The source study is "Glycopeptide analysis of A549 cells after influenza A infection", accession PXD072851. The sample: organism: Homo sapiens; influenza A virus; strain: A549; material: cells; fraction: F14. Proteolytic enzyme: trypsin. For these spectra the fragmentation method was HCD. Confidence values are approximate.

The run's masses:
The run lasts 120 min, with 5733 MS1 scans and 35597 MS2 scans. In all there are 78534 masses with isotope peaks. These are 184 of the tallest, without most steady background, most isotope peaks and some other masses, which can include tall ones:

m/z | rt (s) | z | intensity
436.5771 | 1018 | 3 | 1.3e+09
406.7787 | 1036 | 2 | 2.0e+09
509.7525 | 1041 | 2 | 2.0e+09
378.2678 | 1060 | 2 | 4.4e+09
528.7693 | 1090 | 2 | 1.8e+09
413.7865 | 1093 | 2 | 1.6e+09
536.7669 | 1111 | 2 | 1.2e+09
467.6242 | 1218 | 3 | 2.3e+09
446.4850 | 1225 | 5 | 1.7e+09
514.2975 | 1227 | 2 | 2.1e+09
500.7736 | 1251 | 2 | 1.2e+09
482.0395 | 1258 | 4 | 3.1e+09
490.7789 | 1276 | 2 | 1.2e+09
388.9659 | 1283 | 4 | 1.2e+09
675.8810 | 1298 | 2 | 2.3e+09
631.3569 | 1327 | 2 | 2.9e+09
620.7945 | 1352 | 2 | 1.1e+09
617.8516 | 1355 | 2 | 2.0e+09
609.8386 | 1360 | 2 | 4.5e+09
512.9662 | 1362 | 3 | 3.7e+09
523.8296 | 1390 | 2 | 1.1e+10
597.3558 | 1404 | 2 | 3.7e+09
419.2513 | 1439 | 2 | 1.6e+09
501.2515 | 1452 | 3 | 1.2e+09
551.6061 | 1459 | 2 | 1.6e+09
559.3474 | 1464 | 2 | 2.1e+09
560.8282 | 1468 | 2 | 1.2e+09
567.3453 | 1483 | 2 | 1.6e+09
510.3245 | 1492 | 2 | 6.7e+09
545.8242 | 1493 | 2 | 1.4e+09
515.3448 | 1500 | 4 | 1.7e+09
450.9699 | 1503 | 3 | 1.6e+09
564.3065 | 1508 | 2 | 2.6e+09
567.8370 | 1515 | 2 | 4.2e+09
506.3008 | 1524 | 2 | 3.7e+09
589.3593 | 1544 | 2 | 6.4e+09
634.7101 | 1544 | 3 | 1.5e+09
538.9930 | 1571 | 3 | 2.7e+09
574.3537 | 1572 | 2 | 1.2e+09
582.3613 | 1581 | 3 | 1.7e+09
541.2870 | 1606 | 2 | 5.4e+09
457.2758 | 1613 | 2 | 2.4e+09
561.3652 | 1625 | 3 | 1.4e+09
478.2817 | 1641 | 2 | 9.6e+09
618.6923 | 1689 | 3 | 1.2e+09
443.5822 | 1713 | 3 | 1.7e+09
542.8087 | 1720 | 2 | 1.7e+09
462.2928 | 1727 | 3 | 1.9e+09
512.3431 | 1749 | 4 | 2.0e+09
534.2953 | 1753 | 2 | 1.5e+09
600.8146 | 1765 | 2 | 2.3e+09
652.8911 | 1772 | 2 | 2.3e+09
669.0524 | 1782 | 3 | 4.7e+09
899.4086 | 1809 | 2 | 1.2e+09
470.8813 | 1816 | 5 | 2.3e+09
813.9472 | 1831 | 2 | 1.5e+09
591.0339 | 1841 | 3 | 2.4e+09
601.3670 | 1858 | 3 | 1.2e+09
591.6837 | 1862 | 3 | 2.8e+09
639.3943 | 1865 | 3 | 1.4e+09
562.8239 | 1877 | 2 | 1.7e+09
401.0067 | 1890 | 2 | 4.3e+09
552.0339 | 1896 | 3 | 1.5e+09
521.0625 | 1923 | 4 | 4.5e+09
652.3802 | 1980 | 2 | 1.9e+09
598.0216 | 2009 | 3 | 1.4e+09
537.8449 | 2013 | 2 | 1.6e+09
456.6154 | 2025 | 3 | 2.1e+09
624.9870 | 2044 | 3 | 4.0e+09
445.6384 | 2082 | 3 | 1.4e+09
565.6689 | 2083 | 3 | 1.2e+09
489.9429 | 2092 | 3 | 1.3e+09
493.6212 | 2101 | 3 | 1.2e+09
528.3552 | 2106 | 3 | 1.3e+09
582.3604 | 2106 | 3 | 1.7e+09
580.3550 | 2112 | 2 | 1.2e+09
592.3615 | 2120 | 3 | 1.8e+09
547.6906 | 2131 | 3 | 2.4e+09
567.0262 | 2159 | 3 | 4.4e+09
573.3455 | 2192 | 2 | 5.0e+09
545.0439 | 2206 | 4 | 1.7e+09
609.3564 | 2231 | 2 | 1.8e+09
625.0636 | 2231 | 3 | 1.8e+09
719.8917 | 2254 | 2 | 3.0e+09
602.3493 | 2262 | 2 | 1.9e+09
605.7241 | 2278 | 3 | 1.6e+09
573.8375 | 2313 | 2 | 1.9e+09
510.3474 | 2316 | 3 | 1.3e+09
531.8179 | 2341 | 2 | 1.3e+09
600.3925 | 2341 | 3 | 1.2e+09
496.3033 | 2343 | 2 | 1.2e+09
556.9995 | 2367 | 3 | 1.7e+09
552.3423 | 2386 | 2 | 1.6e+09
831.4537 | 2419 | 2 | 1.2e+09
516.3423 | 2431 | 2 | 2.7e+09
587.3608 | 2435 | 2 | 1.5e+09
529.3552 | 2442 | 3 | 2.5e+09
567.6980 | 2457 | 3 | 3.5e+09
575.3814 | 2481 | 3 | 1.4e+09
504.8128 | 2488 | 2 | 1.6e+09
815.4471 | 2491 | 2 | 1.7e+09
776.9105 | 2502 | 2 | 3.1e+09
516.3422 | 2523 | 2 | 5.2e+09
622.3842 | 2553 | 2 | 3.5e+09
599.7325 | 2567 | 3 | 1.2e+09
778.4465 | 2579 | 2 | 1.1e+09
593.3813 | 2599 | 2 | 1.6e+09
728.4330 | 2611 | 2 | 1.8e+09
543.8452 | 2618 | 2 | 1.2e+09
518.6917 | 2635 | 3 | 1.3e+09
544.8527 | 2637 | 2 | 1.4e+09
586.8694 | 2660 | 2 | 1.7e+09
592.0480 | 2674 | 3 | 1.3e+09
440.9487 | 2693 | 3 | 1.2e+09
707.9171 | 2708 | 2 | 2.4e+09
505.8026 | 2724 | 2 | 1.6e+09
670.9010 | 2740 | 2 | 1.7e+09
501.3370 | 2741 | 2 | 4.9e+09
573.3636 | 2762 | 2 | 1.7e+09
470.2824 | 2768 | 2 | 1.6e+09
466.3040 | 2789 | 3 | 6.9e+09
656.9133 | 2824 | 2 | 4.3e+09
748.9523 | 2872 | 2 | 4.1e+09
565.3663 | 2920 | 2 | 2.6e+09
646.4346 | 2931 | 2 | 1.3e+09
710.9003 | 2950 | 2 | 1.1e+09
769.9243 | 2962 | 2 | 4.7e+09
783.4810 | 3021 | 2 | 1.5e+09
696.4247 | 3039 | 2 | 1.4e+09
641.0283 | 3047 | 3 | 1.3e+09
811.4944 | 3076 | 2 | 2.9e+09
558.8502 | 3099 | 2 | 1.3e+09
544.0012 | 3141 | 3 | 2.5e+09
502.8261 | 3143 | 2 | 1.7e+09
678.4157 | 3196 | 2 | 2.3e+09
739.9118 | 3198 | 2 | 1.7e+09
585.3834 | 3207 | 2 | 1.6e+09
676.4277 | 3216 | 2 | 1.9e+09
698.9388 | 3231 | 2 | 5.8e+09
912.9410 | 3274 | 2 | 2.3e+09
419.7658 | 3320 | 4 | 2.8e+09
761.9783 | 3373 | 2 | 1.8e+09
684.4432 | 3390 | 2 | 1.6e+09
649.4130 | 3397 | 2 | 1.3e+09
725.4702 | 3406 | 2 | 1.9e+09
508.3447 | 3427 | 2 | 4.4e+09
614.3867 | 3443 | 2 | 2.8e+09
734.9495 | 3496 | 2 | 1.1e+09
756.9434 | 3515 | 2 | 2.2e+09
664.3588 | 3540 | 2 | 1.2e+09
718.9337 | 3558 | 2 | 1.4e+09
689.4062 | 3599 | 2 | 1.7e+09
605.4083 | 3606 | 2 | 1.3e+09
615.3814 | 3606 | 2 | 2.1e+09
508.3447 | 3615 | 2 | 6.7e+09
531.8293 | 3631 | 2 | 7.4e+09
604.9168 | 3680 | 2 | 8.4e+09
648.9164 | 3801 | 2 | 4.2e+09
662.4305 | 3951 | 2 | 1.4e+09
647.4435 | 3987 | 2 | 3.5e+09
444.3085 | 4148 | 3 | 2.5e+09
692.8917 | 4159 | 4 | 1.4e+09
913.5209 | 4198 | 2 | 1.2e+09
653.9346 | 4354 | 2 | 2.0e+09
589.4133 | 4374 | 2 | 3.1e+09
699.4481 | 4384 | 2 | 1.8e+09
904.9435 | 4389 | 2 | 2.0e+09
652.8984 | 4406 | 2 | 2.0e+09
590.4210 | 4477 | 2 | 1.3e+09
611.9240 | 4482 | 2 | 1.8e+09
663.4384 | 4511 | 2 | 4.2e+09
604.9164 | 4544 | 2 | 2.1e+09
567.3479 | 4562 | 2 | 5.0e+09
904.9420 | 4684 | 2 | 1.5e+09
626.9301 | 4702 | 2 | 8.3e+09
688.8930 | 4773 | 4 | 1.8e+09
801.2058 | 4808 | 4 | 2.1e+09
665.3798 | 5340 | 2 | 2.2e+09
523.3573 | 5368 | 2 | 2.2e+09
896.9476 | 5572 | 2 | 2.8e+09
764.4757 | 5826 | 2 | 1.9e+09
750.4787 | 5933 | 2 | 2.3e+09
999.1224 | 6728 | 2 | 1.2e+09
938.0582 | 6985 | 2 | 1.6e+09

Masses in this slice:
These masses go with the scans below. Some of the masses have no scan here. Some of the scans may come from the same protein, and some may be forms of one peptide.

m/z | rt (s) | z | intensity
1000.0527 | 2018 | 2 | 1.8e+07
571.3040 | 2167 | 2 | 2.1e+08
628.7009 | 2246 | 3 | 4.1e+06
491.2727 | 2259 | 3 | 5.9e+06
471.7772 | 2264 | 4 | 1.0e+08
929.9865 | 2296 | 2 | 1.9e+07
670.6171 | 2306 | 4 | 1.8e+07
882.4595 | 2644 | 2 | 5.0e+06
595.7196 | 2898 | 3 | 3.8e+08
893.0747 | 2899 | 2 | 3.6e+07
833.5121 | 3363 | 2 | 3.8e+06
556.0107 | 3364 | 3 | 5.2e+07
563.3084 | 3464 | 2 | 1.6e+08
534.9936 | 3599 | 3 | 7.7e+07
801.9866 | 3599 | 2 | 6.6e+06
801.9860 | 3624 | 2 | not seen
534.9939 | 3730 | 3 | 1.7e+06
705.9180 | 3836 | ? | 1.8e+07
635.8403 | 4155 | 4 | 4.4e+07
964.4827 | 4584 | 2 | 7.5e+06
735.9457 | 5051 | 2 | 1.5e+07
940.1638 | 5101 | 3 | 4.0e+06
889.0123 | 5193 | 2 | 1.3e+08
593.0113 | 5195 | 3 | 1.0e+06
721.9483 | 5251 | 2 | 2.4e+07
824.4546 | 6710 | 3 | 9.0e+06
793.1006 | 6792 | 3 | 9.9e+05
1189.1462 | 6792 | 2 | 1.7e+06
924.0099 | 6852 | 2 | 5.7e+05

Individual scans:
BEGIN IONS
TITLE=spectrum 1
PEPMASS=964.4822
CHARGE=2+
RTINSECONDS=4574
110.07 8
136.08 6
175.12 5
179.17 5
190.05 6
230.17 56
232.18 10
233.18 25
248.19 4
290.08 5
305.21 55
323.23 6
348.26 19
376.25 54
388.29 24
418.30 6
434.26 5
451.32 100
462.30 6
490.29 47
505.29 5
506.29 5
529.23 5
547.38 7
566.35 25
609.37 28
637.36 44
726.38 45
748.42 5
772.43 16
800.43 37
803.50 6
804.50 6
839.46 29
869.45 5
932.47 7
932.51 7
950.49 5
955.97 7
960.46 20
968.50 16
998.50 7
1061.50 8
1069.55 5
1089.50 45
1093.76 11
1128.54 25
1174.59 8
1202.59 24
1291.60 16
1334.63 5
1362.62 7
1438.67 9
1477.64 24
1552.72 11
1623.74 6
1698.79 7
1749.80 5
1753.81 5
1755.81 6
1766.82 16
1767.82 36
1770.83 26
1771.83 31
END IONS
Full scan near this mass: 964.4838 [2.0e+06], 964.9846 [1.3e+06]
What each peak is: 451.32 (y1 +K(+304.21)); 566.35 (y2 +D); 726.38 (y3 +C(+57.02)); 839.46 (y4 +L); 968.50 (y5 +E); 1128.54 (y6 +C(+57.02)); 1291.60 (y7 +Y); 1438.67 (y8 +F); 1552.72 (y9 +N); 376.25 (b1 +(+304.21)-A); 490.29 (b2 +N); 637.36 (b3 +F); 800.43 (b4 +Y); 960.46 (b5 +C(+57.02)); 1089.50 (b6 +E); 1202.59 (b7 +L); 1362.62 (b8 +C(+57.02)); 1477.64 (b9 +D); 950.49 (y5-H2O); 348.26 (a1); 462.30 (a2); 609.37 (a3); 772.43 (a4); 932.47 (a5); 1061.50 (a6); 1174.59 (a7); 1334.63 (a8); 955.97 (prec-NH3^2); 290.08 (int C(+57.02)E); 136.08 (Imm-Y); 305.21 (whole tag)
Proposed peptide: (+304.21)-ANFYC(+57.02)ELC(+57.02)DK(+304.21)
Conf.: 0.99

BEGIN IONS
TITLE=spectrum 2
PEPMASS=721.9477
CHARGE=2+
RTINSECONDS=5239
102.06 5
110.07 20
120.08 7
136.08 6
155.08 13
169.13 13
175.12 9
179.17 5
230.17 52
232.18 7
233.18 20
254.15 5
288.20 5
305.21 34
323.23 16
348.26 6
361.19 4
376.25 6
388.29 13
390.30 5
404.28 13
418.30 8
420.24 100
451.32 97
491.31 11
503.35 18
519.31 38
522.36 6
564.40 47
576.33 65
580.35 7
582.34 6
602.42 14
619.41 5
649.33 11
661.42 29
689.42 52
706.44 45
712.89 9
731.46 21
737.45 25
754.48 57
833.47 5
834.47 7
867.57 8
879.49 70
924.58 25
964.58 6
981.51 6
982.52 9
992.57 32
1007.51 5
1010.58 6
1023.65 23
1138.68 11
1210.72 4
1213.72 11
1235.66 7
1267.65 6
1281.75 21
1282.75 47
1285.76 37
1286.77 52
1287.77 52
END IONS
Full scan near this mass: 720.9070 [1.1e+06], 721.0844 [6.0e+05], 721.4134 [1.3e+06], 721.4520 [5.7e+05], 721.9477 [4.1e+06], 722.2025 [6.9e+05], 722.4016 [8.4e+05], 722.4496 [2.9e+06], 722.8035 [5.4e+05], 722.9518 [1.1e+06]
What each peak is: 451.32 (y1 +K(+304.21)); 564.40 (y2 +L); 754.48 (y3 +W(+3.99)); 867.57 (y4 +I); 924.58 (y5 +G); 1023.65 (y6 +V); 420.24 (b1 +(+304.21)-D); 519.31 (b2 +V); 576.33 (b3 +G); 689.42 (b4 +I); 879.49 (b5 +W(+3.99)); 992.57 (b6 +L); 737.45 (y3-NH3); 491.31 (a2); 661.42 (a4); 964.58 (a6); 361.19 (int GIW(+3.99)); 305.21 (whole tag)
Proposed peptide: (+304.21)-DVGIW(+3.99)LK(+304.21)
Conf.: 0.90

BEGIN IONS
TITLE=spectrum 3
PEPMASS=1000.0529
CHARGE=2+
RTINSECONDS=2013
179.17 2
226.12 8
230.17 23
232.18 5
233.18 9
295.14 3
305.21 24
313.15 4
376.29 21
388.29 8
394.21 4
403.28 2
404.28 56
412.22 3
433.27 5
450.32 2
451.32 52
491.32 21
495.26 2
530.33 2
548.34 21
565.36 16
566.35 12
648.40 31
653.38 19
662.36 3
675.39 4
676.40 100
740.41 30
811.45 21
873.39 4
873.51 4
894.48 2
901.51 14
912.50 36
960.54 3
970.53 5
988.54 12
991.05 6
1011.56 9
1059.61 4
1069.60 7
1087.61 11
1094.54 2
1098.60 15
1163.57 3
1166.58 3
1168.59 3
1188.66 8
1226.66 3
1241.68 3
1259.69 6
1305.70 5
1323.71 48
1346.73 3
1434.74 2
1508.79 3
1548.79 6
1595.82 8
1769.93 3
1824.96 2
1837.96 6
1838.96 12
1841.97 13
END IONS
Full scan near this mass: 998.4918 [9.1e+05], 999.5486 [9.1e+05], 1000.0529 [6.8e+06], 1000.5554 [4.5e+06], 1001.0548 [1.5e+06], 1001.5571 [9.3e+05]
What each peak is: 451.32 (y1 +K(+304.21)); 566.35 (y2 +D); 653.38 (y3 +S); 740.41 (y4 +S); 811.45 (y5 +A); 912.50 (y6 +T); 1011.56 (y7 +V); 1098.60 (y8 +S); 1226.66 (y9 +Q); 1323.71 (y10 +P); 662.36 (y10^2); 1508.79 (y12 +GQ); 1595.82 (y13 +S); 404.28 (b1 +(+304.21)-V); 491.32 (b2 +S); 548.34 (b3 +G); 676.40 (b4 +Q); 901.51 (b6 +PQ); 988.54 (b7 +S); 1087.61 (b8 +V); 1188.66 (b9 +T); 1259.69 (b10 +A); 1346.73 (b11 +S); 1548.79 (b13 +SD); 894.48 (y6-H2O); 1305.70 (y10-H2O); 1434.74 (y11-NH3); 530.33 (b3-H2O); 970.53 (b7-H2O); 1069.60 (b8-H2O); 1241.68 (b10-H2O); 376.29 (a1); 648.40 (a4); 873.51 (a6); 960.54 (a7); 1059.61 (a8); 991.05 (prec-H2O^2); 226.12 (int QP); 295.14 (int PQS-H2O); 313.15 (int PQS); 412.22 (int PQSV); 305.21 (whole tag)
Proposed peptide: (+304.21)-VSGQPQSVTASSDK(+304.21)
Conf.: 0.99

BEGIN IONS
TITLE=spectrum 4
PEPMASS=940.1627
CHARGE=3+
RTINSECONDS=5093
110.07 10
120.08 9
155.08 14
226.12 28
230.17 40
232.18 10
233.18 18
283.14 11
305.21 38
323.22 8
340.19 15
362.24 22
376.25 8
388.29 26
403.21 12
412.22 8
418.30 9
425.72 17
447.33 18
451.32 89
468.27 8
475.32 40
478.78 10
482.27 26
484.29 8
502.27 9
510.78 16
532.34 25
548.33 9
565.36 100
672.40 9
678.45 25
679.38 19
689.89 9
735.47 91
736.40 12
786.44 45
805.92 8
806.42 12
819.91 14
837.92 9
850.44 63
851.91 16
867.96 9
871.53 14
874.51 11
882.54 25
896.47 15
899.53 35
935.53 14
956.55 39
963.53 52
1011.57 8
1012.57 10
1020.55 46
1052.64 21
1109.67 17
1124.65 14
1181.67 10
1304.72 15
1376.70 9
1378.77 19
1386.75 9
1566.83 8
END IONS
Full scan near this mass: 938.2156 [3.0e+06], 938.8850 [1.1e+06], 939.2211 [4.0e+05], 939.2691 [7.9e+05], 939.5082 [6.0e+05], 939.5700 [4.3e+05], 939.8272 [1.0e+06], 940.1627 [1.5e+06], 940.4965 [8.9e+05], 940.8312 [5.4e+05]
What each peak is: 451.32 (y1 +K(+304.21)); 565.36 (y2 +N); 678.45 (y3 +I); 735.47 (y4 +G); 882.54 (y5 +F); 1052.64 (y7 +IG); 1109.67 (y8 +G); 362.24 (b1 +(+304.21)-G); 475.32 (b2 +I); 532.34 (b3 +G); 679.38 (b4 +M(+15.99)); 736.40 (b5 +G); 850.44 (b6 +N); 963.53 (b7 +I); 1020.55 (b8 +G); 1376.70 (b12); 548.33 (y2-NH3); 1378.77 (y11-CH4SO); 1566.83 (y13-CH4SO); 672.40 (b5-CH4SO); 786.44 (b6-CH4SO); 899.53 (b7-CH4SO); 956.55 (b8-CH4SO); 1124.65 (b10-CH4SO); 1181.67 (b11-CH4SO); 447.33 (a2); 935.53 (a7); 155.08 (int GP); 226.12 (int GPA); 283.14 (int GPAG); 120.08 (Imm-F); 305.21 (whole tag)
Proposed peptide: (+304.21)-GIGM(+15.99)GNIGPAGMGM(+15.99)EGIGFGINK(+304.21)
Conf.: 0.75
Runners-up: (+304.21)-GIGM(+15.99)GNIGPAGM(+15.99)GMEGIGFGINK(+304.21) 0.15
The site of the modification is ambiguous.

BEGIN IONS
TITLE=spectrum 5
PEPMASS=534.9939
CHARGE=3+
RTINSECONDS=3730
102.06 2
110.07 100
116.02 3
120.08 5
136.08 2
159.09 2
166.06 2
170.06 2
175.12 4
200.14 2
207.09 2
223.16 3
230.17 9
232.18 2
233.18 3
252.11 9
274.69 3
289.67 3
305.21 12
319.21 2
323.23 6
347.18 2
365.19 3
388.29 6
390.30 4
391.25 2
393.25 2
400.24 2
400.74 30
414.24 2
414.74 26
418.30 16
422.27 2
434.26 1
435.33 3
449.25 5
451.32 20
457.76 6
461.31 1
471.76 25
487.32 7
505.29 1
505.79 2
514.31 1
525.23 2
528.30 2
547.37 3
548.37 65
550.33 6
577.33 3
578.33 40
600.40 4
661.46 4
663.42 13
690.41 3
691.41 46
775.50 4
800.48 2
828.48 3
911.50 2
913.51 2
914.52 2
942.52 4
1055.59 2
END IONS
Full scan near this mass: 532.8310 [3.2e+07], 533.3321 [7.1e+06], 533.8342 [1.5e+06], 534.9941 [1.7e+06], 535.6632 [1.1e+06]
What each peak is: 451.32 (y1 +K(+304.21)); 548.37 (y2 +P); 274.69 (y2^2); 661.46 (y3 +L); 775.50 (y4 +N); 418.30 (b1 +(+304.21)-L); 578.33 (b2 +C(+57.02)); 691.41 (b3 +L); 828.48 (b4 +H); 414.74 (b4^2); 942.52 (b5 +N); 471.76 (b5^2); 1055.59 (b6 +L); 528.30 (b6^2); 390.30 (a1); 550.33 (a2); 663.42 (a3); 800.48 (a4); 914.52 (a5); 252.11 (int HN); 365.19 (int LHN); 525.23 (int C(+57.02)LHN); 110.07 (Imm-H); 305.21 (whole tag)
Proposed peptide: (+304.21)-LC(+57.02)LHNLPK(+304.21)
Conf.: 0.99

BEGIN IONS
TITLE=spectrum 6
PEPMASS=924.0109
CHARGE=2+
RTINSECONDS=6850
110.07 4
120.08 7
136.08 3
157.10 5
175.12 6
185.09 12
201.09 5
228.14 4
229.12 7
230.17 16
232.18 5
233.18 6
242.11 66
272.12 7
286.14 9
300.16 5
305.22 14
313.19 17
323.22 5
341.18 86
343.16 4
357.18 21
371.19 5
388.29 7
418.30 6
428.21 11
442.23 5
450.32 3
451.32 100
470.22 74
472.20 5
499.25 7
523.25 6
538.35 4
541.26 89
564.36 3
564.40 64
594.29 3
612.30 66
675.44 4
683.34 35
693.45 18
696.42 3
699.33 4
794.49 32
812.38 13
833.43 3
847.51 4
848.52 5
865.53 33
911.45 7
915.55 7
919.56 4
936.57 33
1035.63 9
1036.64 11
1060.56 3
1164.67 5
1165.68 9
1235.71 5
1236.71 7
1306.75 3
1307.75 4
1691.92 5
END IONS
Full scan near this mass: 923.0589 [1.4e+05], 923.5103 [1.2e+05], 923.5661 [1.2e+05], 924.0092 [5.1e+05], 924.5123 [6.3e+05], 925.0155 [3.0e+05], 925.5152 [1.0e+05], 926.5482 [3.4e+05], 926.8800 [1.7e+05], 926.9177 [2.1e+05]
What each peak is: 451.32 (y1 +K(+304.21)); 564.40 (y2 +I); 693.45 (y3 +E); 794.49 (y4 +T); 865.53 (y5 +A); 936.57 (y6 +A); 1035.63 (y7 +V); 1164.67 (y8 +E); 1235.71 (y9 +A); 1306.75 (y10 +A); 185.09 (b2 +(+42.01)-AA); 242.11 (b3 +G); 341.18 (b4 +V); 470.22 (b5 +E); 541.26 (b6 +A); 612.30 (b7 +A); 683.34 (b8 +A); 812.38 (b9 +E); 911.45 (b10 +V); 675.44 (y3-H2O); 523.25 (b6-H2O); 594.29 (b7-H2O); 157.10 (a2); 313.19 (a4); 442.23 (a5); 201.09 (int EA); 228.14 (int AGV); 229.12 (int VE); 272.12 (int EAA); 286.14 (int GVE); 300.16 (int VEA); 343.16 (int EAAA); 357.18 (int AGVE); 371.19 (int VEAA); 305.22 (whole tag); 1036.64 (y7 13C); 1236.71 (y9 13C); 1307.75 (y10 13C)
Proposed peptide: (+42.01)-AAGVEAAAEVAATEIK(+304.21)
Conf.: 0.99

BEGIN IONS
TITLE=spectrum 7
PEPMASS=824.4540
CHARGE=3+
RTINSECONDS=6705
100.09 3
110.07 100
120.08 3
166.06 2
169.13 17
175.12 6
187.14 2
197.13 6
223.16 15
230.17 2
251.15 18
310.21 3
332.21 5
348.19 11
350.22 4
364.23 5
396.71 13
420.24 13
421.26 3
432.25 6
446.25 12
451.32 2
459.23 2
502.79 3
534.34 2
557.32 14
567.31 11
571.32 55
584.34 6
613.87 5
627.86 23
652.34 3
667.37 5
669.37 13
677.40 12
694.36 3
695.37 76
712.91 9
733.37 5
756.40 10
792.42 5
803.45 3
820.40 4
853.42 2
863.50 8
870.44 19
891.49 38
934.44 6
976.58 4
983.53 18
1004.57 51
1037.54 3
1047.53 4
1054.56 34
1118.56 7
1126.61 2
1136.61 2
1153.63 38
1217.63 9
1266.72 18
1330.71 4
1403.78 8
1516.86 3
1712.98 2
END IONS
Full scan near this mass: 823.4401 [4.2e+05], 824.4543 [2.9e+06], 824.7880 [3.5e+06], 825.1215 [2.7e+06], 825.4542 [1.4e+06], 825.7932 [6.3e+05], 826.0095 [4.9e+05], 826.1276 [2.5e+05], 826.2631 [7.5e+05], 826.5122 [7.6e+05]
What each peak is: 175.12 (y1 +R); 733.37 (y7); 820.40 (y8 +S); 934.44 (y9 +N); 1047.53 (y10 +L); 1118.56 (y11 +A); 1217.63 (y12 +V); 1330.71 (y13 +L); 420.24 (b1 +(+304.21)-D); 567.31 (b2 +F); 695.37 (b3 +Q); 792.42 (b4 +P); 891.49 (b5 +V); 1004.57 (b6 +L); 571.32 (b7^2 +H); 627.86 (b8^2 +L); 677.40 (b9^2 +V); 712.91 (b10^2 +A); 459.23 (y5-CH4SO); 669.37 (y7-CH4SO); 756.40 (y8-CH4SO); 870.44 (y9-CH4SO); 983.53 (y10-CH4SO); 1054.56 (y11-CH4SO); 1153.63 (y12-CH4SO); 1266.72 (y13-CH4SO); 1403.78 (y14-CH4SO); 1516.86 (y15-CH4SO); 1712.98 (y17-CH4SO); 667.37 (a3); 863.50 (a5); 976.58 (a6); 169.13 (int PV-CO); 197.13 (int PV); 223.16 (int LH-CO); 251.15 (int LH); 310.21 (int PVL); 350.22 (int VLH); 364.23 (int LHL); 421.26 (int HLVA); 110.07 (Imm-H); 120.08 (Imm-F)
Proposed peptide: (+304.21)-DFQPVLHLVALNSPLSGGM(+15.99)R
Conf.: 0.99

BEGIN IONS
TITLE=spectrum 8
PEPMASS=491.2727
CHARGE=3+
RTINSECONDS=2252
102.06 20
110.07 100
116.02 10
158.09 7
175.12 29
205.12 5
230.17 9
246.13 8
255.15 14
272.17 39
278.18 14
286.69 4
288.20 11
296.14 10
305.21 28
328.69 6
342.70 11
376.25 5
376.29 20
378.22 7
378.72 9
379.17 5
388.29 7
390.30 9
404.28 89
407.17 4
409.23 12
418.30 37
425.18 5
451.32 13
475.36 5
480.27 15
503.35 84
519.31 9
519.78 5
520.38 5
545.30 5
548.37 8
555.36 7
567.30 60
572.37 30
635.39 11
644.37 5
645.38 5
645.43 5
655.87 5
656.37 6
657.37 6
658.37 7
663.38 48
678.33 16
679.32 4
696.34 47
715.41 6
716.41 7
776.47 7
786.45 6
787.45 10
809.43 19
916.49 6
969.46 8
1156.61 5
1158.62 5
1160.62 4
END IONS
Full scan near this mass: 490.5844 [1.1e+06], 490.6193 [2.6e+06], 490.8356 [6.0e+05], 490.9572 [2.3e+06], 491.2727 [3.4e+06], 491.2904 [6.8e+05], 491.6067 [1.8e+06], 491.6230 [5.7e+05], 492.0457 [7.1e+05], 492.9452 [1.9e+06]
What each peak is: 175.12 (y1 +R); 272.17 (y2 +P); 409.23 (y3 +H); 205.12 (y3^2); 480.27 (y4 +A); 567.30 (y5 +S); 696.34 (y6 +E); 809.43 (y7 +L); 969.46 (y8 +C(+57.02)); 404.28 (b1 +(+304.21)-V); 503.35 (b2 +V); 663.38 (b3 +C(+57.02)); 776.47 (b4 +L); 158.09 (y1-NH3); 255.15 (y2-NH3); 678.33 (y6-H2O); 645.38 (b3-H2O); 376.29 (a1); 475.36 (a2); 635.39 (a3); 296.14 (int SAH); 425.18 (int ESAH); 102.06 (Imm-E); 110.07 (Imm-H); 305.21 (whole tag)
Proposed peptide: (+304.21)-VVC(+57.02)LESAHPR
Conf.: 0.99

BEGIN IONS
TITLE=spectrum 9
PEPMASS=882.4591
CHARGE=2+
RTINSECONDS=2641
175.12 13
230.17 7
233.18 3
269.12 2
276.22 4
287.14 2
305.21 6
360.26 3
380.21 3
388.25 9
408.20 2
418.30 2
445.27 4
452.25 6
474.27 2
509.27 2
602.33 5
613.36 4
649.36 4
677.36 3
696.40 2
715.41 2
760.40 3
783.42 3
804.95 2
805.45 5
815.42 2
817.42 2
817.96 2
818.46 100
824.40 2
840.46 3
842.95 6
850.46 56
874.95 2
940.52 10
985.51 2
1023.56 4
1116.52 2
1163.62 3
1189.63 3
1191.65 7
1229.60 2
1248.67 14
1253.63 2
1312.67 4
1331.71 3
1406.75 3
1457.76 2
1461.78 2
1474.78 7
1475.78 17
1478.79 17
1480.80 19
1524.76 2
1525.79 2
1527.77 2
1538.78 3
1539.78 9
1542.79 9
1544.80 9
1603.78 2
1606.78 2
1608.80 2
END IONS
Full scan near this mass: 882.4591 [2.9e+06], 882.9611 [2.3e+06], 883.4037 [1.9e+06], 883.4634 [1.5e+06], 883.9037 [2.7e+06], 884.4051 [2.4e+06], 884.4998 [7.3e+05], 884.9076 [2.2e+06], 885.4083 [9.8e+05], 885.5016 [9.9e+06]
What each peak is: 175.12 (y1 +R); 474.27 (y4 +GIE); 602.33 (y6 +GA); 715.41 (y7 +L); 940.52 (y10 +GPA); 1312.67 (y14); 452.25 (b1 +(+304.21)-M(+15.99)); 509.27 (b2 +G); 677.36 (b4 +PA); 824.40 (b5 +M(+15.99)); 287.14 (y2-NH3); 1023.56 (y11-CH4SO); 1191.65 (y13-CH4SO); 1248.67 (y14-CH4SO); 445.27 (b2-CH4SO); 613.36 (b4-CH4SO); 760.40 (b5-CH4SO); 817.42 (b6-CH4SO); 985.51 (b8-CH4SO); 649.36 (a4); 850.46 (prec-CH4SO^2); 305.21 (whole tag)
Proposed peptide: (+304.21)-M(+15.99)GPAM(+15.99)GPALGAGIER
Conf.: 0.90

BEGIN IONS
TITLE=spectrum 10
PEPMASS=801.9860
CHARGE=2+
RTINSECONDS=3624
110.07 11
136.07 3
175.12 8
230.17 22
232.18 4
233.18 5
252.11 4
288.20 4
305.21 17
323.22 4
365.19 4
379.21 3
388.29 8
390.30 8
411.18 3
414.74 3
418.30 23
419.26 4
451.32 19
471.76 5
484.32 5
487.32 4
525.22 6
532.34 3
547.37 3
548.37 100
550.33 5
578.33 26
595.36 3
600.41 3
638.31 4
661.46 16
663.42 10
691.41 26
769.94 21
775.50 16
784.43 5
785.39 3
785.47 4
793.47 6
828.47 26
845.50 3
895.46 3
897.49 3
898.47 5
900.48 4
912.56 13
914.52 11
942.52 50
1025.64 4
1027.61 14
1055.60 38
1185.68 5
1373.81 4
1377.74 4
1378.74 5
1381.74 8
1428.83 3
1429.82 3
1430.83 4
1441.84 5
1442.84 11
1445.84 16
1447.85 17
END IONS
The same neutral mass as scan 5, at another charge, but 2 min earlier. Recurring here: that scan's b4^2, b5, b5^2, b6, y1, y2, y3 and y4.
What each peak is: 451.32 (y1 +K(+304.21)); 548.37 (y2 +P); 661.46 (y3 +L); 775.50 (y4 +N); 912.56 (y5 +H); 1025.64 (y6 +L); 1185.68 (y7 +C(+57.02)); 418.30 (b1 +(+304.21)-L); 578.33 (b2 +C(+57.02)); 691.41 (b3 +L); 828.47 (b4 +H); 414.74 (b4^2); 942.52 (b5 +N); 471.76 (b5^2); 1055.60 (b6 +L); 390.30 (a1); 550.33 (a2); 663.42 (a3); 914.52 (a5); 1027.61 (a6); 793.47 (prec-NH3^2); 252.11 (int HN); 365.19 (int LHN); 411.18 (int C(+57.02)LH); 525.22 (int C(+57.02)LHN); 110.07 (Imm-H); 305.21 (whole tag)
Proposed peptide: (+304.21)-LC(+57.02)LHNLPK(+304.21)
Conf.: 0.99

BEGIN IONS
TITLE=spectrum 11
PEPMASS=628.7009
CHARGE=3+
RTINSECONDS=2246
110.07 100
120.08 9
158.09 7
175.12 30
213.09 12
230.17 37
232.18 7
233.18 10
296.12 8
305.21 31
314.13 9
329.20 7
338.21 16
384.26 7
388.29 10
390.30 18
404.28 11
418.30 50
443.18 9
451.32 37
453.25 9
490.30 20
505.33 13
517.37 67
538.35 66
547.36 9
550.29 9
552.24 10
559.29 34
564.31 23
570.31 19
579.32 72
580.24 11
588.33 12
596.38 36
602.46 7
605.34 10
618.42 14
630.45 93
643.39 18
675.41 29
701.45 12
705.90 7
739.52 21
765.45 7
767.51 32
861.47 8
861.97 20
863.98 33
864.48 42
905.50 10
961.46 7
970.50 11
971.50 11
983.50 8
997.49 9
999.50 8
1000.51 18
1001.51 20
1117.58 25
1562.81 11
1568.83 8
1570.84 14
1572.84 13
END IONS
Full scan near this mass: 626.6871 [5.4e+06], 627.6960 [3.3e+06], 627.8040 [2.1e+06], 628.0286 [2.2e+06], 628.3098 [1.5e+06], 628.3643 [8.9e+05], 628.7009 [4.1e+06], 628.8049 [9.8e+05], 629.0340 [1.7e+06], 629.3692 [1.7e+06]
What each peak is: 451.32 (y1 +K(+304.21)); 538.35 (y2 +S); 675.41 (y3 +H); 338.21 (y3^2); 905.50 (y5 +TE); 453.25 (y5^2); 1117.58 (y7 +PD); 559.29 (y7^2); 418.30 (b1 +(+304.21)-I); 517.37 (b2 +V); 630.45 (b3 +L); 767.51 (b4 +H); 384.26 (b4^2); 490.30 (b6^2 +PD); 605.34 (b8^2 +TE); 329.20 (y3-H2O^2); 550.29 (y7-H2O^2); 390.30 (a1); 602.46 (a3); 739.52 (a4); 213.09 (int PD); 296.12 (int PDT-H2O); 314.13 (int PDT); 443.18 (int PDTE); 580.24 (int PDTEH); 110.07 (Imm-H); 305.21 (whole tag)
Proposed peptide: (+304.21)-IVLHPDTEHSK(+304.21)
Conf.: 0.99

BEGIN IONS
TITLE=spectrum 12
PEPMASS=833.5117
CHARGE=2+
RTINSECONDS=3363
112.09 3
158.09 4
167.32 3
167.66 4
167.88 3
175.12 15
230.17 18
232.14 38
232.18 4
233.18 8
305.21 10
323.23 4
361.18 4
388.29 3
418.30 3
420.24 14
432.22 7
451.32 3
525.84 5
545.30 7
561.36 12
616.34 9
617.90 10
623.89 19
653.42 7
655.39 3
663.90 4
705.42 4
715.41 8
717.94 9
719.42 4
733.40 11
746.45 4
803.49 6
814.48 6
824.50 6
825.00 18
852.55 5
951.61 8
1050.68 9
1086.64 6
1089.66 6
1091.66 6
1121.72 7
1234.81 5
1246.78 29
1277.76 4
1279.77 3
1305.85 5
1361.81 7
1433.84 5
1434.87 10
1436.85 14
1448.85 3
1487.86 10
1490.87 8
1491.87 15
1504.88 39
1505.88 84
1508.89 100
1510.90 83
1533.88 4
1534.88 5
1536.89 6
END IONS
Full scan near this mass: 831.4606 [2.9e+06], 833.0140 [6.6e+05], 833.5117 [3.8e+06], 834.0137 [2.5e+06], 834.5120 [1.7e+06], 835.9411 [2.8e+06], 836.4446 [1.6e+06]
What each peak is: 175.12 (y1 +R); 232.14 (y2 +G); 361.18 (y3 +E); 432.22 (y4 +A); 545.30 (y5 +L); 616.34 (y6 +A); 715.41 (y7 +V); 814.48 (y8 +V); 1246.78 (y9 +K(+304.21)); 623.89 (y9^2); 420.24 (b1 +(+304.21)-D); 852.55 (b2 +K(+304.21)); 951.61 (b3 +V); 1050.68 (b4 +V); 1121.72 (b5 +A); 561.36 (b5^2); 1234.81 (b6 +L); 617.90 (b6^2); 1305.85 (b7 +A); 653.42 (b7^2); 1434.87 (b8 +E); 717.94 (b8^2); 746.45 (b9^2 +G); 158.09 (y1-NH3); 824.50 (prec-H2O^2); 825.00 (prec-NH3^2); 112.09 (Imm-R-NH3); 305.21 (whole tag)
Proposed peptide: (+304.21)-DK(+304.21)VVALAEGR
Conf.: 0.99

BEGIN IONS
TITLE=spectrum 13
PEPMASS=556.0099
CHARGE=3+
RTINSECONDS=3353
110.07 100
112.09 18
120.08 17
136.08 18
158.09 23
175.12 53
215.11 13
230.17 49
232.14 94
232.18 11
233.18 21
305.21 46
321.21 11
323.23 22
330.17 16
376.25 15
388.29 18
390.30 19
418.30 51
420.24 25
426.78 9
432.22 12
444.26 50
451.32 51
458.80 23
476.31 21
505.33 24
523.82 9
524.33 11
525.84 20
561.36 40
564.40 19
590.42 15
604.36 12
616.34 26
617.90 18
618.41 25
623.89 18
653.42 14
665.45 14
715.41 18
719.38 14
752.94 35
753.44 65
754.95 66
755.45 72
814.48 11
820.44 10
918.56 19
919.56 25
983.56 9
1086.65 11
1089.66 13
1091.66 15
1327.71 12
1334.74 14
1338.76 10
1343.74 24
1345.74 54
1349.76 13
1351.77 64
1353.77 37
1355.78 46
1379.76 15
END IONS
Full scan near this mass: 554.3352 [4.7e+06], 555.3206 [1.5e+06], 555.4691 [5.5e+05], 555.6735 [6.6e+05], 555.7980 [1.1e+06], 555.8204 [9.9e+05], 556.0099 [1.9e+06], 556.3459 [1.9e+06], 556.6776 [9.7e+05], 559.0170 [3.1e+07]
Same neutral mass as scan 12, at another charge and at about the same time. Recurring here: scan 12's b7^2, y1, y2, y4, y6, y7, y8 and y9^2.
What each peak is: 175.12 (y1 +R); 232.14 (y2 +G); 432.22 (y4 +AE); 616.34 (y6 +AL); 715.41 (y7 +V); 814.48 (y8 +V); 623.89 (y9^2 +K(+304.21)); 420.24 (b1 +(+304.21)-D); 426.78 (b2^2 +K(+304.21)); 476.31 (b3^2 +V); 525.84 (b4^2 +V); 561.36 (b5^2 +A); 617.90 (b6^2 +L); 653.42 (b7^2 +A); 158.09 (y1-NH3); 215.11 (y2-NH3); 112.09 (Imm-R-NH3); 305.21 (whole tag)
Proposed peptide: (+304.21)-DK(+304.21)VVALAEGR
Conf.: 0.99

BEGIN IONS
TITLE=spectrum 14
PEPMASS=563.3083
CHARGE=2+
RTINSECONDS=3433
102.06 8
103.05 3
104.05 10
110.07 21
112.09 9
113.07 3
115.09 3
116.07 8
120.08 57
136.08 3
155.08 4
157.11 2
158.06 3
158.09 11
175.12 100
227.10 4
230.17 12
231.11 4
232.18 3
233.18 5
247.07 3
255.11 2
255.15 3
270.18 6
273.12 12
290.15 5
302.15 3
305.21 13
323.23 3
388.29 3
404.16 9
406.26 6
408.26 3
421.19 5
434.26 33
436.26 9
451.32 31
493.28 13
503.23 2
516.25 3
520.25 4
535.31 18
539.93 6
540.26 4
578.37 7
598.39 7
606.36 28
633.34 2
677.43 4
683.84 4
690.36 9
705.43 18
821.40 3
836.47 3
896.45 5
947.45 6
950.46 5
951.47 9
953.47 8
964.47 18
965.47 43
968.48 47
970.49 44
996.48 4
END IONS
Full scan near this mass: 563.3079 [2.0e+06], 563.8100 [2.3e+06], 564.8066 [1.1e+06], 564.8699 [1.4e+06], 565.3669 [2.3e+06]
What each peak is: 175.12 (y1 +R); 290.15 (y2 +D); 421.19 (y3 +M); 520.25 (y4 +V); 633.34 (y5 +L); 690.36 (y6 +G); 436.26 (b1 +(+304.21)-M); 493.28 (b2 +G); 606.36 (b3 +L); 705.43 (b4 +V); 836.47 (b5 +M); 157.11 (y1-H2O); 158.09 (y1-NH3); 273.12 (y2-NH3); 404.16 (y3-NH3); 503.23 (y4-NH3); 408.26 (a1); 578.37 (a3); 677.43 (a4); 270.18 (int GLV); 104.05 (Imm-M); 112.09 (Imm-R-NH3); 305.21 (whole tag)
Proposed peptide: (+304.21)-MGLVMDR
Conf.: 0.99

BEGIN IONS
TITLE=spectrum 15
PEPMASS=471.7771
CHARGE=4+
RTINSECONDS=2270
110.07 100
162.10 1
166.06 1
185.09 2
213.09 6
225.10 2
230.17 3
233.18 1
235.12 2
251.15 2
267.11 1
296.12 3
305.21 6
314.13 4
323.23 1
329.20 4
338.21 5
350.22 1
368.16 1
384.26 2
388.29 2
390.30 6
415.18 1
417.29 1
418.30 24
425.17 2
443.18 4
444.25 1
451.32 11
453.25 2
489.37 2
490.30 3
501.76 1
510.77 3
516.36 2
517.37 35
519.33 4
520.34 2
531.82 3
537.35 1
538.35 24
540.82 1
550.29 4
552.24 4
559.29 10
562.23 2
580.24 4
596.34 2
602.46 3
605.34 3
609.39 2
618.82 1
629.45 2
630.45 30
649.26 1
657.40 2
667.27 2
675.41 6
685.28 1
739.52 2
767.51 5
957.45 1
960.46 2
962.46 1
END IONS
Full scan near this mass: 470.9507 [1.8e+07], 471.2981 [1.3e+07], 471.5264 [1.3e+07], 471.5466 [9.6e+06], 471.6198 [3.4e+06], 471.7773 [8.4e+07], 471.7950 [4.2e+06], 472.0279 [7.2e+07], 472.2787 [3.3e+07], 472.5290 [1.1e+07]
Same neutral mass as scan 11, in a different charge state and at about the same time. The peaks in common include scan 11's b6^2, b8^2, y1, y2, y3, y3^2, y5^2 and y7^2.
What each peak is: 451.32 (y1 +K(+304.21)); 538.35 (y2 +S); 675.41 (y3 +H); 338.21 (y3^2); 453.25 (y5^2 +TE); 510.77 (y6^2 +D); 559.29 (y7^2 +P); 418.30 (b1 +(+304.21)-I); 517.37 (b2 +V); 630.45 (b3 +L); 767.51 (b4 +H); 384.26 (b4^2); 490.30 (b6^2 +PD); 540.82 (b7^2 +T); 605.34 (b8^2 +E); 520.34 (y2-H2O); 657.40 (y3-H2O); 329.20 (y3-H2O^2); 444.25 (y5-H2O^2); 501.76 (y6-H2O^2); 550.29 (y7-H2O^2); 618.82 (y8-H2O^2); 531.82 (b7-H2O^2); 596.34 (b8-H2O^2); 390.30 (a1); 489.37 (a2); 602.46 (a3); 739.52 (a4); 185.09 (int PD-CO); 213.09 (int PD); 225.10 (int HS); 235.12 (int HP); 251.15 (int LH); 267.11 (int EH); 296.12 (int PDT-H2O); 314.13 (int PDT); 350.22 (int VLH); 368.16 (int TEH); 443.18 (int PDTE); 580.24 (int PDTEH); 667.27 (int PDTEHS); 110.07 (Imm-H); 305.21 (whole tag)
Proposed peptide: (+304.21)-IVLHPDTEHSK(+304.21)
Conf.: 0.99

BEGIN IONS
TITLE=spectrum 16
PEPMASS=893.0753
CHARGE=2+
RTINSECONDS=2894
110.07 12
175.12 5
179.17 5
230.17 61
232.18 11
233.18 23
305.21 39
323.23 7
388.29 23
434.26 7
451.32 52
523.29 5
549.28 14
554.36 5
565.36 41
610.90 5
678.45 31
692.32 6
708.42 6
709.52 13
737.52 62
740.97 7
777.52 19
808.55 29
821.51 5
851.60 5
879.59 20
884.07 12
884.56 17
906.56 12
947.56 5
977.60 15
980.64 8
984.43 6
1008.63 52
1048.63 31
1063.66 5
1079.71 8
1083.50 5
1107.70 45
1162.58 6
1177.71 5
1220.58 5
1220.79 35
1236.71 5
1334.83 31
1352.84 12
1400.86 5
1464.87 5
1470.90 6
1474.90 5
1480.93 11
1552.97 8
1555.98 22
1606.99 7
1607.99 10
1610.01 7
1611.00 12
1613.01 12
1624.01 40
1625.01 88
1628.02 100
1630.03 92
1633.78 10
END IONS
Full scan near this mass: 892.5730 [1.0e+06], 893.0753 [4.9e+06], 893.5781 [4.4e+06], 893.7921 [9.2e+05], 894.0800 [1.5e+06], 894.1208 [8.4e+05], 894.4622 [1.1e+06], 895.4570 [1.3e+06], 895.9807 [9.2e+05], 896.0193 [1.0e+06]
What each peak is: 451.32 (y1 +K(+304.21)); 565.36 (y2 +N); 678.45 (y3 +L); 777.52 (y4 +V); 906.56 (y5 +E); 977.60 (y6 +A); 1048.63 (y7 +A); 737.52 (b1 +(+304.21)-K(+304.21)); 808.55 (b2 +A); 879.59 (b3 +A); 1008.63 (b4 +E); 1107.70 (b5 +V); 554.36 (b5^2); 1220.79 (b6 +L); 610.90 (b6^2); 1334.83 (b7 +N); 709.52 (a1); 851.60 (a3); 980.64 (a4); 1079.71 (a5); 884.07 (prec-H2O^2); 884.56 (prec-NH3^2); 305.21 (whole tag)
Proposed peptide: (+304.21)-K(+304.21)AAEVLNK(+304.21)
Conf.: 0.99

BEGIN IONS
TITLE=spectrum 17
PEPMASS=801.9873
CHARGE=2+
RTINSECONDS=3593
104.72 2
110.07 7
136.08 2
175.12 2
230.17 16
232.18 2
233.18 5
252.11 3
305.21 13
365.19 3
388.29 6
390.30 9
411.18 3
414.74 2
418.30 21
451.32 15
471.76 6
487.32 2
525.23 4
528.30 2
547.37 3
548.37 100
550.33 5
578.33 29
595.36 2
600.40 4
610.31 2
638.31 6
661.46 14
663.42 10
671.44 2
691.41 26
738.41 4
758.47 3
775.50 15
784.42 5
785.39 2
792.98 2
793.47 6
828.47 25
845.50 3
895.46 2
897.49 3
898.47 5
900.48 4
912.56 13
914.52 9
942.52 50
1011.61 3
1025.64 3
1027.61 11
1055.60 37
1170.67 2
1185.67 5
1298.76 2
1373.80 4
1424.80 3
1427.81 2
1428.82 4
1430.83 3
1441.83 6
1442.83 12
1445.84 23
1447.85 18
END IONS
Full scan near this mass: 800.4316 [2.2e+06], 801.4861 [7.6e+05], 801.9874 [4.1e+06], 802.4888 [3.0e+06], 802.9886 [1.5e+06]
The same neutral mass as scan 5, at another charge, but 2 min earlier. Recurring here: that scan's b5, b5^2, b6, b6^2, y1, y2, y3 and y4.
What each peak is: 451.32 (y1 +K(+304.21)); 548.37 (y2 +P); 661.46 (y3 +L); 775.50 (y4 +N); 912.56 (y5 +H); 1025.64 (y6 +L); 1185.67 (y7 +C(+57.02)); 418.30 (b1 +(+304.21)-L); 578.33 (b2 +C(+57.02)); 691.41 (b3 +L); 828.47 (b4 +H); 414.74 (b4^2); 942.52 (b5 +N); 471.76 (b5^2); 1055.60 (b6 +L); 528.30 (b6^2); 758.47 (y4-NH3); 390.30 (a1); 550.33 (a2); 663.42 (a3); 914.52 (a5); 1027.61 (a6); 792.98 (prec-H2O^2); 793.47 (prec-NH3^2); 252.11 (int HN); 365.19 (int LHN); 411.18 (int C(+57.02)LH); 525.23 (int C(+57.02)LHN); 110.07 (Imm-H); 305.21 (whole tag)
Proposed peptide: (+304.21)-LC(+57.02)LHNLPK(+304.21)
Conf.: 0.99

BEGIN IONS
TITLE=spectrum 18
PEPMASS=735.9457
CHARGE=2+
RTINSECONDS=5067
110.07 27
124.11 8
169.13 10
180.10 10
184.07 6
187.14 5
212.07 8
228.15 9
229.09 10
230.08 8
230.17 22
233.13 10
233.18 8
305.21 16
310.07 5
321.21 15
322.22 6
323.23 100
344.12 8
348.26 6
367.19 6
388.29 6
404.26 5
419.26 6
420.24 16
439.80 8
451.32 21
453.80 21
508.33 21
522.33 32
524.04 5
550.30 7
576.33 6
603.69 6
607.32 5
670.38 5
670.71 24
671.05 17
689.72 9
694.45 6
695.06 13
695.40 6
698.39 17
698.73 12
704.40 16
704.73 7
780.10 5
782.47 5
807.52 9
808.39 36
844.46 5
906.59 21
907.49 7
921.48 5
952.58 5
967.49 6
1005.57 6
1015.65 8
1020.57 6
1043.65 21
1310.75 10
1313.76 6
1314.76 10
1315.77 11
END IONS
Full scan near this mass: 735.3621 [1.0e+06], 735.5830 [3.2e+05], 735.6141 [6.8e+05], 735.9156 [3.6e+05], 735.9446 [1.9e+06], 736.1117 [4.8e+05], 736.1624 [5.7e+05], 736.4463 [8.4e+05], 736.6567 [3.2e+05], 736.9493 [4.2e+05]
What each peak is: 451.32 (y1 +K(+304.21)); 782.47 (y3 +W(+31.99)L); 952.58 (y5 +GI); 420.24 (b1 +(+304.21)-D); 576.33 (b3 +VG); 907.49 (b5 +IW(+31.99)); 1020.57 (b6 +L); 305.21 (whole tag)
Proposed peptide: (+304.21)-DVGIW(+31.99)LK(+304.21)
Conf.: 0.40

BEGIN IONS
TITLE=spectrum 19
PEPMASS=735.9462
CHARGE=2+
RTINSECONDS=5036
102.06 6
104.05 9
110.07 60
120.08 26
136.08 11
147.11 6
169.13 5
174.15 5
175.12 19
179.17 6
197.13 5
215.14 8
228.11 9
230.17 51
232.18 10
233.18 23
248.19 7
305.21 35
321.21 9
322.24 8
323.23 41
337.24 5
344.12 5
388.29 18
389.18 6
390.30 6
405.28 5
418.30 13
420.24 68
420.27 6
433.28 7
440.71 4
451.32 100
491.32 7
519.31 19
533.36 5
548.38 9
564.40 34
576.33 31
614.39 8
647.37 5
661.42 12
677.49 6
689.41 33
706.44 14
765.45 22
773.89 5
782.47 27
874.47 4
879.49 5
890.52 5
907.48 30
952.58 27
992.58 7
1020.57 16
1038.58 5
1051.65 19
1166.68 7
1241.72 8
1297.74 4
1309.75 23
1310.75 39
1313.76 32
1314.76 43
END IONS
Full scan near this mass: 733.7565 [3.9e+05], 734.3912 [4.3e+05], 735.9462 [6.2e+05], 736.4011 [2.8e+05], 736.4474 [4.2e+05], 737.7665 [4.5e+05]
Relative to scan 2, this peptide measures about 28.00 Da heavier. The peaks in common include scan 2's b1, b2, b3, b4, y1 and y2. Moved by the same mass: that scan's b5 to 907.48, b6 to 1020.57, y3 to 782.47, y5 to 952.58, y6 to 1051.65.
What each peak is: 451.32 (y1 +K(+304.21)); 564.40 (y2 +L); 782.47 (y3 +W(+31.99)); 952.58 (y5 +GI); 1051.65 (y6 +V); 420.24 (b1 +(+304.21)-D); 519.31 (b2 +V); 576.33 (b3 +G); 689.41 (b4 +I); 907.48 (b5 +W(+31.99)); 1020.57 (b6 +L); 765.45 (y3-NH3); 491.32 (a2); 661.42 (a4); 879.49 (a5); 992.58 (a6); 389.18 (int GIW(+31.99)); 305.21 (whole tag)
Proposed peptide: (+304.21)-DVGIW(+31.99)LK(+304.21)
Conf.: 0.90

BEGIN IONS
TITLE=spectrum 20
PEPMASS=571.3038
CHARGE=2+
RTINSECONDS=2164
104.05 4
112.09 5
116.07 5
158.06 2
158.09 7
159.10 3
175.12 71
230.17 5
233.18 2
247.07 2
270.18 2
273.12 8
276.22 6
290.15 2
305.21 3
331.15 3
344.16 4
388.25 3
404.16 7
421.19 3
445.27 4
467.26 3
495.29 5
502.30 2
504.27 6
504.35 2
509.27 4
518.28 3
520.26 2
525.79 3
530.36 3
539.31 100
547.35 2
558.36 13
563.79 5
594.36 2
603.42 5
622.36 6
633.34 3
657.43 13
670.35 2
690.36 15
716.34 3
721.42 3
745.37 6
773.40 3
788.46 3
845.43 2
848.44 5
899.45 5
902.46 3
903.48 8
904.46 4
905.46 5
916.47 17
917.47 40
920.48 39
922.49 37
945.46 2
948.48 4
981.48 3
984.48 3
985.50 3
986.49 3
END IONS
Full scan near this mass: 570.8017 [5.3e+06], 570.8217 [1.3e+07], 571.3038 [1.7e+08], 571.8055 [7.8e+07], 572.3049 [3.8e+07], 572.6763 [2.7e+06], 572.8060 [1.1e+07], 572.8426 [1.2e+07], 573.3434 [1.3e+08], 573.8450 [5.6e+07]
Against scan 14, the neutral mass is about 15.99 Da heavier. Shared peaks include scan 14's y1, y2, y3, y4, y5 and y6. Moved by the same mass: scan 14's b2 to 509.27, b3 to 622.36, b4 to 721.42.
What each peak is: 175.12 (y1 +R); 290.15 (y2 +D); 421.19 (y3 +M); 520.26 (y4 +V); 633.34 (y5 +L); 690.36 (y6 +G); 509.27 (b2 +(+304.21)-M(+15.99)G); 622.36 (b3 +L); 721.42 (b4 +V); 158.09 (y1-NH3); 273.12 (y2-NH3); 404.16 (y3-NH3); 445.27 (b2-CH4SO); 558.36 (b3-CH4SO); 657.43 (b4-CH4SO); 788.46 (b5-CH4SO); 594.36 (a3); 539.31 (prec-CH4SO^2); 270.18 (int GLV); 104.05 (Imm-M); 112.09 (Imm-R-NH3); 305.21 (whole tag)
Proposed peptide: (+304.21)-M(+15.99)GLVMDR
Conf.: 0.99

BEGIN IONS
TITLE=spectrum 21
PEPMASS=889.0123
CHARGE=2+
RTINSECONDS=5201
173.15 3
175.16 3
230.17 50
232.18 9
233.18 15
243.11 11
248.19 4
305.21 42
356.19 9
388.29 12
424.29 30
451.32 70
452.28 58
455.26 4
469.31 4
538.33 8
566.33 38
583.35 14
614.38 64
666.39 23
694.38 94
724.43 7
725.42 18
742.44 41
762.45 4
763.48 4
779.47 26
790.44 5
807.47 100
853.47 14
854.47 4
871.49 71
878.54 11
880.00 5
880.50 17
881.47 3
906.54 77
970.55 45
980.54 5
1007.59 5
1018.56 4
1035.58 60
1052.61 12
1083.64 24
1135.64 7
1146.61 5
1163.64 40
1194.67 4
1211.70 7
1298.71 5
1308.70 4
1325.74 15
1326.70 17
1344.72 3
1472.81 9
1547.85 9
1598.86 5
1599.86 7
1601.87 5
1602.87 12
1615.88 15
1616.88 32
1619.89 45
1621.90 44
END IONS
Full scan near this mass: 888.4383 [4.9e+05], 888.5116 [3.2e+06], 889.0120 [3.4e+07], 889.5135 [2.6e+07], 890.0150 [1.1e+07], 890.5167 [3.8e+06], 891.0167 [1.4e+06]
What each peak is: 451.32 (y1 +K(+304.21)); 614.38 (y2 +Y); 742.44 (y3 +Q); 871.49 (y4 +E); 970.55 (y5 +V); 1083.64 (y6 +L); 1211.70 (y7 +Q); 1325.74 (y8 +N); 452.28 (b1 +(+304.21)-F); 566.33 (b2 +N); 694.38 (b3 +Q); 807.47 (b4 +L); 906.54 (b5 +V); 1035.58 (b6 +E); 1163.64 (b7 +Q); 1326.70 (b8 +Y); 724.43 (y3-H2O); 725.42 (y3-NH3); 853.47 (y4-H2O); 854.47 (y4-NH3); 1194.67 (y7-NH3); 790.44 (b4-NH3); 1018.56 (b6-NH3); 1146.61 (b7-NH3); 1308.70 (b8-H2O); 424.29 (a1); 538.33 (a2); 666.39 (a3); 779.47 (a4); 878.54 (a5); 1007.59 (a6); 1135.64 (a7); 1298.71 (a8); 880.00 (prec-H2O^2); 880.50 (prec-NH3^2); 243.11 (int NQ); 356.19 (int NQL); 455.26 (int NQLV); 305.21 (whole tag)
Proposed peptide: (+304.21)-FNQLVEQYK(+304.21)
Conf.: 0.99

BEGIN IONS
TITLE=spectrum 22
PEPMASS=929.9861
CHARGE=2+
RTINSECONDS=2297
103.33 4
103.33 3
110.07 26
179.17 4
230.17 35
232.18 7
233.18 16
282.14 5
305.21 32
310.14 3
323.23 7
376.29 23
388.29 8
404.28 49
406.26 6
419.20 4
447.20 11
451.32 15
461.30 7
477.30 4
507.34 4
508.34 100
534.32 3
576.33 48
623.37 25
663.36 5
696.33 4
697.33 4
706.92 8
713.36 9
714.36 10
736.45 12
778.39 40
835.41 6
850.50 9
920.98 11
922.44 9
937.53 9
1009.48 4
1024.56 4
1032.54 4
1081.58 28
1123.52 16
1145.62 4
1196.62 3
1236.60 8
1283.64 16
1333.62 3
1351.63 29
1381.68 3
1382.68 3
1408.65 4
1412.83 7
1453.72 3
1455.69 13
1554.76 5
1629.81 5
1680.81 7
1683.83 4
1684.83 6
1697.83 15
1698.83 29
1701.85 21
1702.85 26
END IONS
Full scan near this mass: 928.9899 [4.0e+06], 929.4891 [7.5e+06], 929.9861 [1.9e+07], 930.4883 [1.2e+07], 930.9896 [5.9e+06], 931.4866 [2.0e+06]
What each peak is: 451.32 (y1 +K(+304.21)); 508.34 (y2 +G); 623.37 (y3 +D); 736.45 (y4 +L); 850.50 (y5 +N); 937.53 (y6 +S); 1024.56 (y7 +S); 1081.58 (y8 +G); 1283.64 (y10 +SD); 1455.69 (y12 +GD); 404.28 (b1 +(+304.21)-V); 461.30 (b2 +G); 576.33 (b3 +D); 663.36 (b4 +S); 778.39 (b5 +D); 835.41 (b6 +G); 922.44 (b7 +S); 1009.48 (b8 +S); 1123.52 (b9 +N); 1236.60 (b10 +L); 1351.63 (b11 +D); 1408.65 (b12 +G); 1333.62 (b11-H2O); 376.29 (a1); 920.98 (prec-H2O^2); 305.21 (whole tag)
Proposed peptide: (+304.21)-VGDSDGSSNLDGK(+304.21)
Conf.: 0.99

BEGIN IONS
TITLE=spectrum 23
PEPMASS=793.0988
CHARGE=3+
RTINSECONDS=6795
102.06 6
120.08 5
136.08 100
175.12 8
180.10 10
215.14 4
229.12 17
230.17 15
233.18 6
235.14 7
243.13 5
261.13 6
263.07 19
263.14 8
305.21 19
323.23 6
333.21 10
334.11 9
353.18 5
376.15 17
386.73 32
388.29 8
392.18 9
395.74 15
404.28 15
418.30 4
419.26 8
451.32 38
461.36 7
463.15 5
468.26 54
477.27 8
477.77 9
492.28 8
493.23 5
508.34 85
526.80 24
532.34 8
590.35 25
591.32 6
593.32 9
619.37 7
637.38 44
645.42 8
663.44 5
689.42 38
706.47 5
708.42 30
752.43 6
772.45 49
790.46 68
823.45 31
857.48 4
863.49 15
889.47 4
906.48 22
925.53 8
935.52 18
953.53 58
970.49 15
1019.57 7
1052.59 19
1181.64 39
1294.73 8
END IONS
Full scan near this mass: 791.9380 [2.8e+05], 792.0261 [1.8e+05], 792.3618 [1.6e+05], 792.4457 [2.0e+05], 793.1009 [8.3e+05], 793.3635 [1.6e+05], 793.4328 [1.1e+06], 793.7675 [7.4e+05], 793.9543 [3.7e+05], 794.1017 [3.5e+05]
What each peak is: 451.32 (y1 +K(+304.21)); 508.34 (y2 +G); 637.38 (y3 +E); 708.42 (y4 +A); 823.45 (y5 +D); 970.49 (y6 +M(+15.99)); 404.28 (b1 +(+304.21)-V); 590.35 (b3 +GE); 689.42 (b4 +V); 790.46 (b5 +T); 953.53 (b6 +Y); 1052.59 (b7 +V); 1181.64 (b8 +E); 1294.73 (b9 +L); 619.37 (y3-H2O); 906.48 (y6-CH4SO); 1019.57 (y7-CH4SO); 772.45 (b5-H2O); 935.52 (b6-H2O); 925.53 (a6); 215.14 (int EL-CO); 229.12 (int EV); 235.14 (int YV-CO); 243.13 (int EL); 261.13 (int LM(+15.99)); 263.07 (int M(+15.99)D); 263.14 (int YV); 334.11 (int M(+15.99)DA); 376.15 (int LM(+15.99)D); 392.18 (int YVE); 463.15 (int M(+15.99)DAE); 493.23 (int EVTY); 102.06 (Imm-E); 136.08 (Imm-Y); 305.21 (whole tag)
Proposed peptide: (+304.21)-VGEVTYVELLM(+15.99)DAEGK(+304.21)
Conf.: 0.99

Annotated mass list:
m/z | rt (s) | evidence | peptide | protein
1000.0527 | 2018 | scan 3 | (+304.21)-VSGQPQSVTASSDK(+304.21) | ARFGAP1
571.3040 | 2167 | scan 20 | (+304.21)-M(+15.99)GLVMDR | HNRNPM
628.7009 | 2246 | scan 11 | (+304.21)-IVLHPDTEHSK(+304.21) | RBM28
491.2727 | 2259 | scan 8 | (+304.21)-VVC(+57.02)LESAHPR | LEMD2
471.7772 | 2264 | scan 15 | (+304.21)-IVLHPDTEHSK(+304.21) | RBM28
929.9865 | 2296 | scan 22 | (+304.21)-VGDSDGSSNLDGK(+304.21) | GPATCH8
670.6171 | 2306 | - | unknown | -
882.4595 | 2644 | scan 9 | (+304.21)-M(+15.99)GPAM(+15.99)GPALGAGIER | HNRNPM
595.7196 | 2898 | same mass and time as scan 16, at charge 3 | (+304.21)-K(+304.21)AAEVLNK(+304.21) | HNRNPM
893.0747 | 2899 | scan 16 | (+304.21)-K(+304.21)AAEVLNK(+304.21) | HNRNPM
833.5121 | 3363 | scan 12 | (+304.21)-DK(+304.21)VVALAEGR | ARFGAP1
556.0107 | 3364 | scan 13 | (+304.21)-DK(+304.21)VVALAEGR | ARFGAP1
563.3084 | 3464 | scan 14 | (+304.21)-MGLVMDR | HNRNPM
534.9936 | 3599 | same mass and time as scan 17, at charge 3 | (+304.21)-LC(+57.02)LHNLPK(+304.21) | RBM28
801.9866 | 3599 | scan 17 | (+304.21)-LC(+57.02)LHNLPK(+304.21) | RBM28
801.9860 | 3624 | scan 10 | (+304.21)-LC(+57.02)LHNLPK(+304.21) | RBM28
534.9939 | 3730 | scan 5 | (+304.21)-LC(+57.02)LHNLPK(+304.21) | RBM28
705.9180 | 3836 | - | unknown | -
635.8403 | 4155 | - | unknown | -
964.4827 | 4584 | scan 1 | (+304.21)-ANFYC(+57.02)ELC(+57.02)DK(+304.21) | GPATCH8 (or a close relative)
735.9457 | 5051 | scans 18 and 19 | (+304.21)-DVGIW(+31.99)LK(+304.21) | LEMD2
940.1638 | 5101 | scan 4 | (+304.21)-GIGM(+15.99)GNIGPAGMGM(+15.99)EGIGFGINK(+304.21) (site uncertain) | HNRNPM
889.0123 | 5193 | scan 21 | (+304.21)-FNQLVEQYK(+304.21) | RBM28
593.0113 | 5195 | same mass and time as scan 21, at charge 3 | (+304.21)-FNQLVEQYK(+304.21) | RBM28
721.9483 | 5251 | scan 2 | (+304.21)-DVGIW(+3.99)LK(+304.21) | LEMD2
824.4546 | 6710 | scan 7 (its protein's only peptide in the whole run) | (+304.21)-DFQPVLHLVALNSPLSGGM(+15.99)R | COL18A1 (rests on one peptide)
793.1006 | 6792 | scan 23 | (+304.21)-VGEVTYVELLM(+15.99)DAEGK(+304.21) | HNRNPM
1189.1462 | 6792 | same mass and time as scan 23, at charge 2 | (+304.21)-VGEVTYVELLM(+15.99)DAEGK(+304.21) | HNRNPM
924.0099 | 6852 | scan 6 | (+42.01)-AAGVEAAAEVAATEIK(+304.21) | HNRNPM

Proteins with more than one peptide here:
- Scans 1 and 22: 2 peptides of G patch domain-containing protein 8 (GPATCH8, Q9UKJ3). These scans cover residues 134-143 and 346-358 of its 1502 residues. 1 of the peptides could also come from a close relative.
- Scans 2, 8 and 19: 2 peptides of LEM domain-containing protein 2 (LEMD2, Q8NC56). These scans cover residues 333-339 and 353-362 of its 503 residues. Scan 18 may belong here too.
- Scans 3, 12 and 13: 2 peptides of ADP-ribosylation factor GTPase-activating protein 1 (ARFGAP1, Q8N6T3). These scans cover residues 113-122 and 149-162 of its 406 residues.
- Scans 4, 6, 9, 14, 16, 20 and 23: 6 peptides of Heterogeneous nuclear ribonucleoprotein M (HNRNPM, P52272). These scans cover residues 2-17, 95-110, 127-134, 323-345, 437-443 and 592-606 of its 730 residues.
- Scans 5, 10, 11, 15, 17 and 21: 3 peptides of RNA-binding protein 28 (RBM28, Q9NW13). These scans cover residues 366-376, 489-496 and 730-738 of its 759 residues.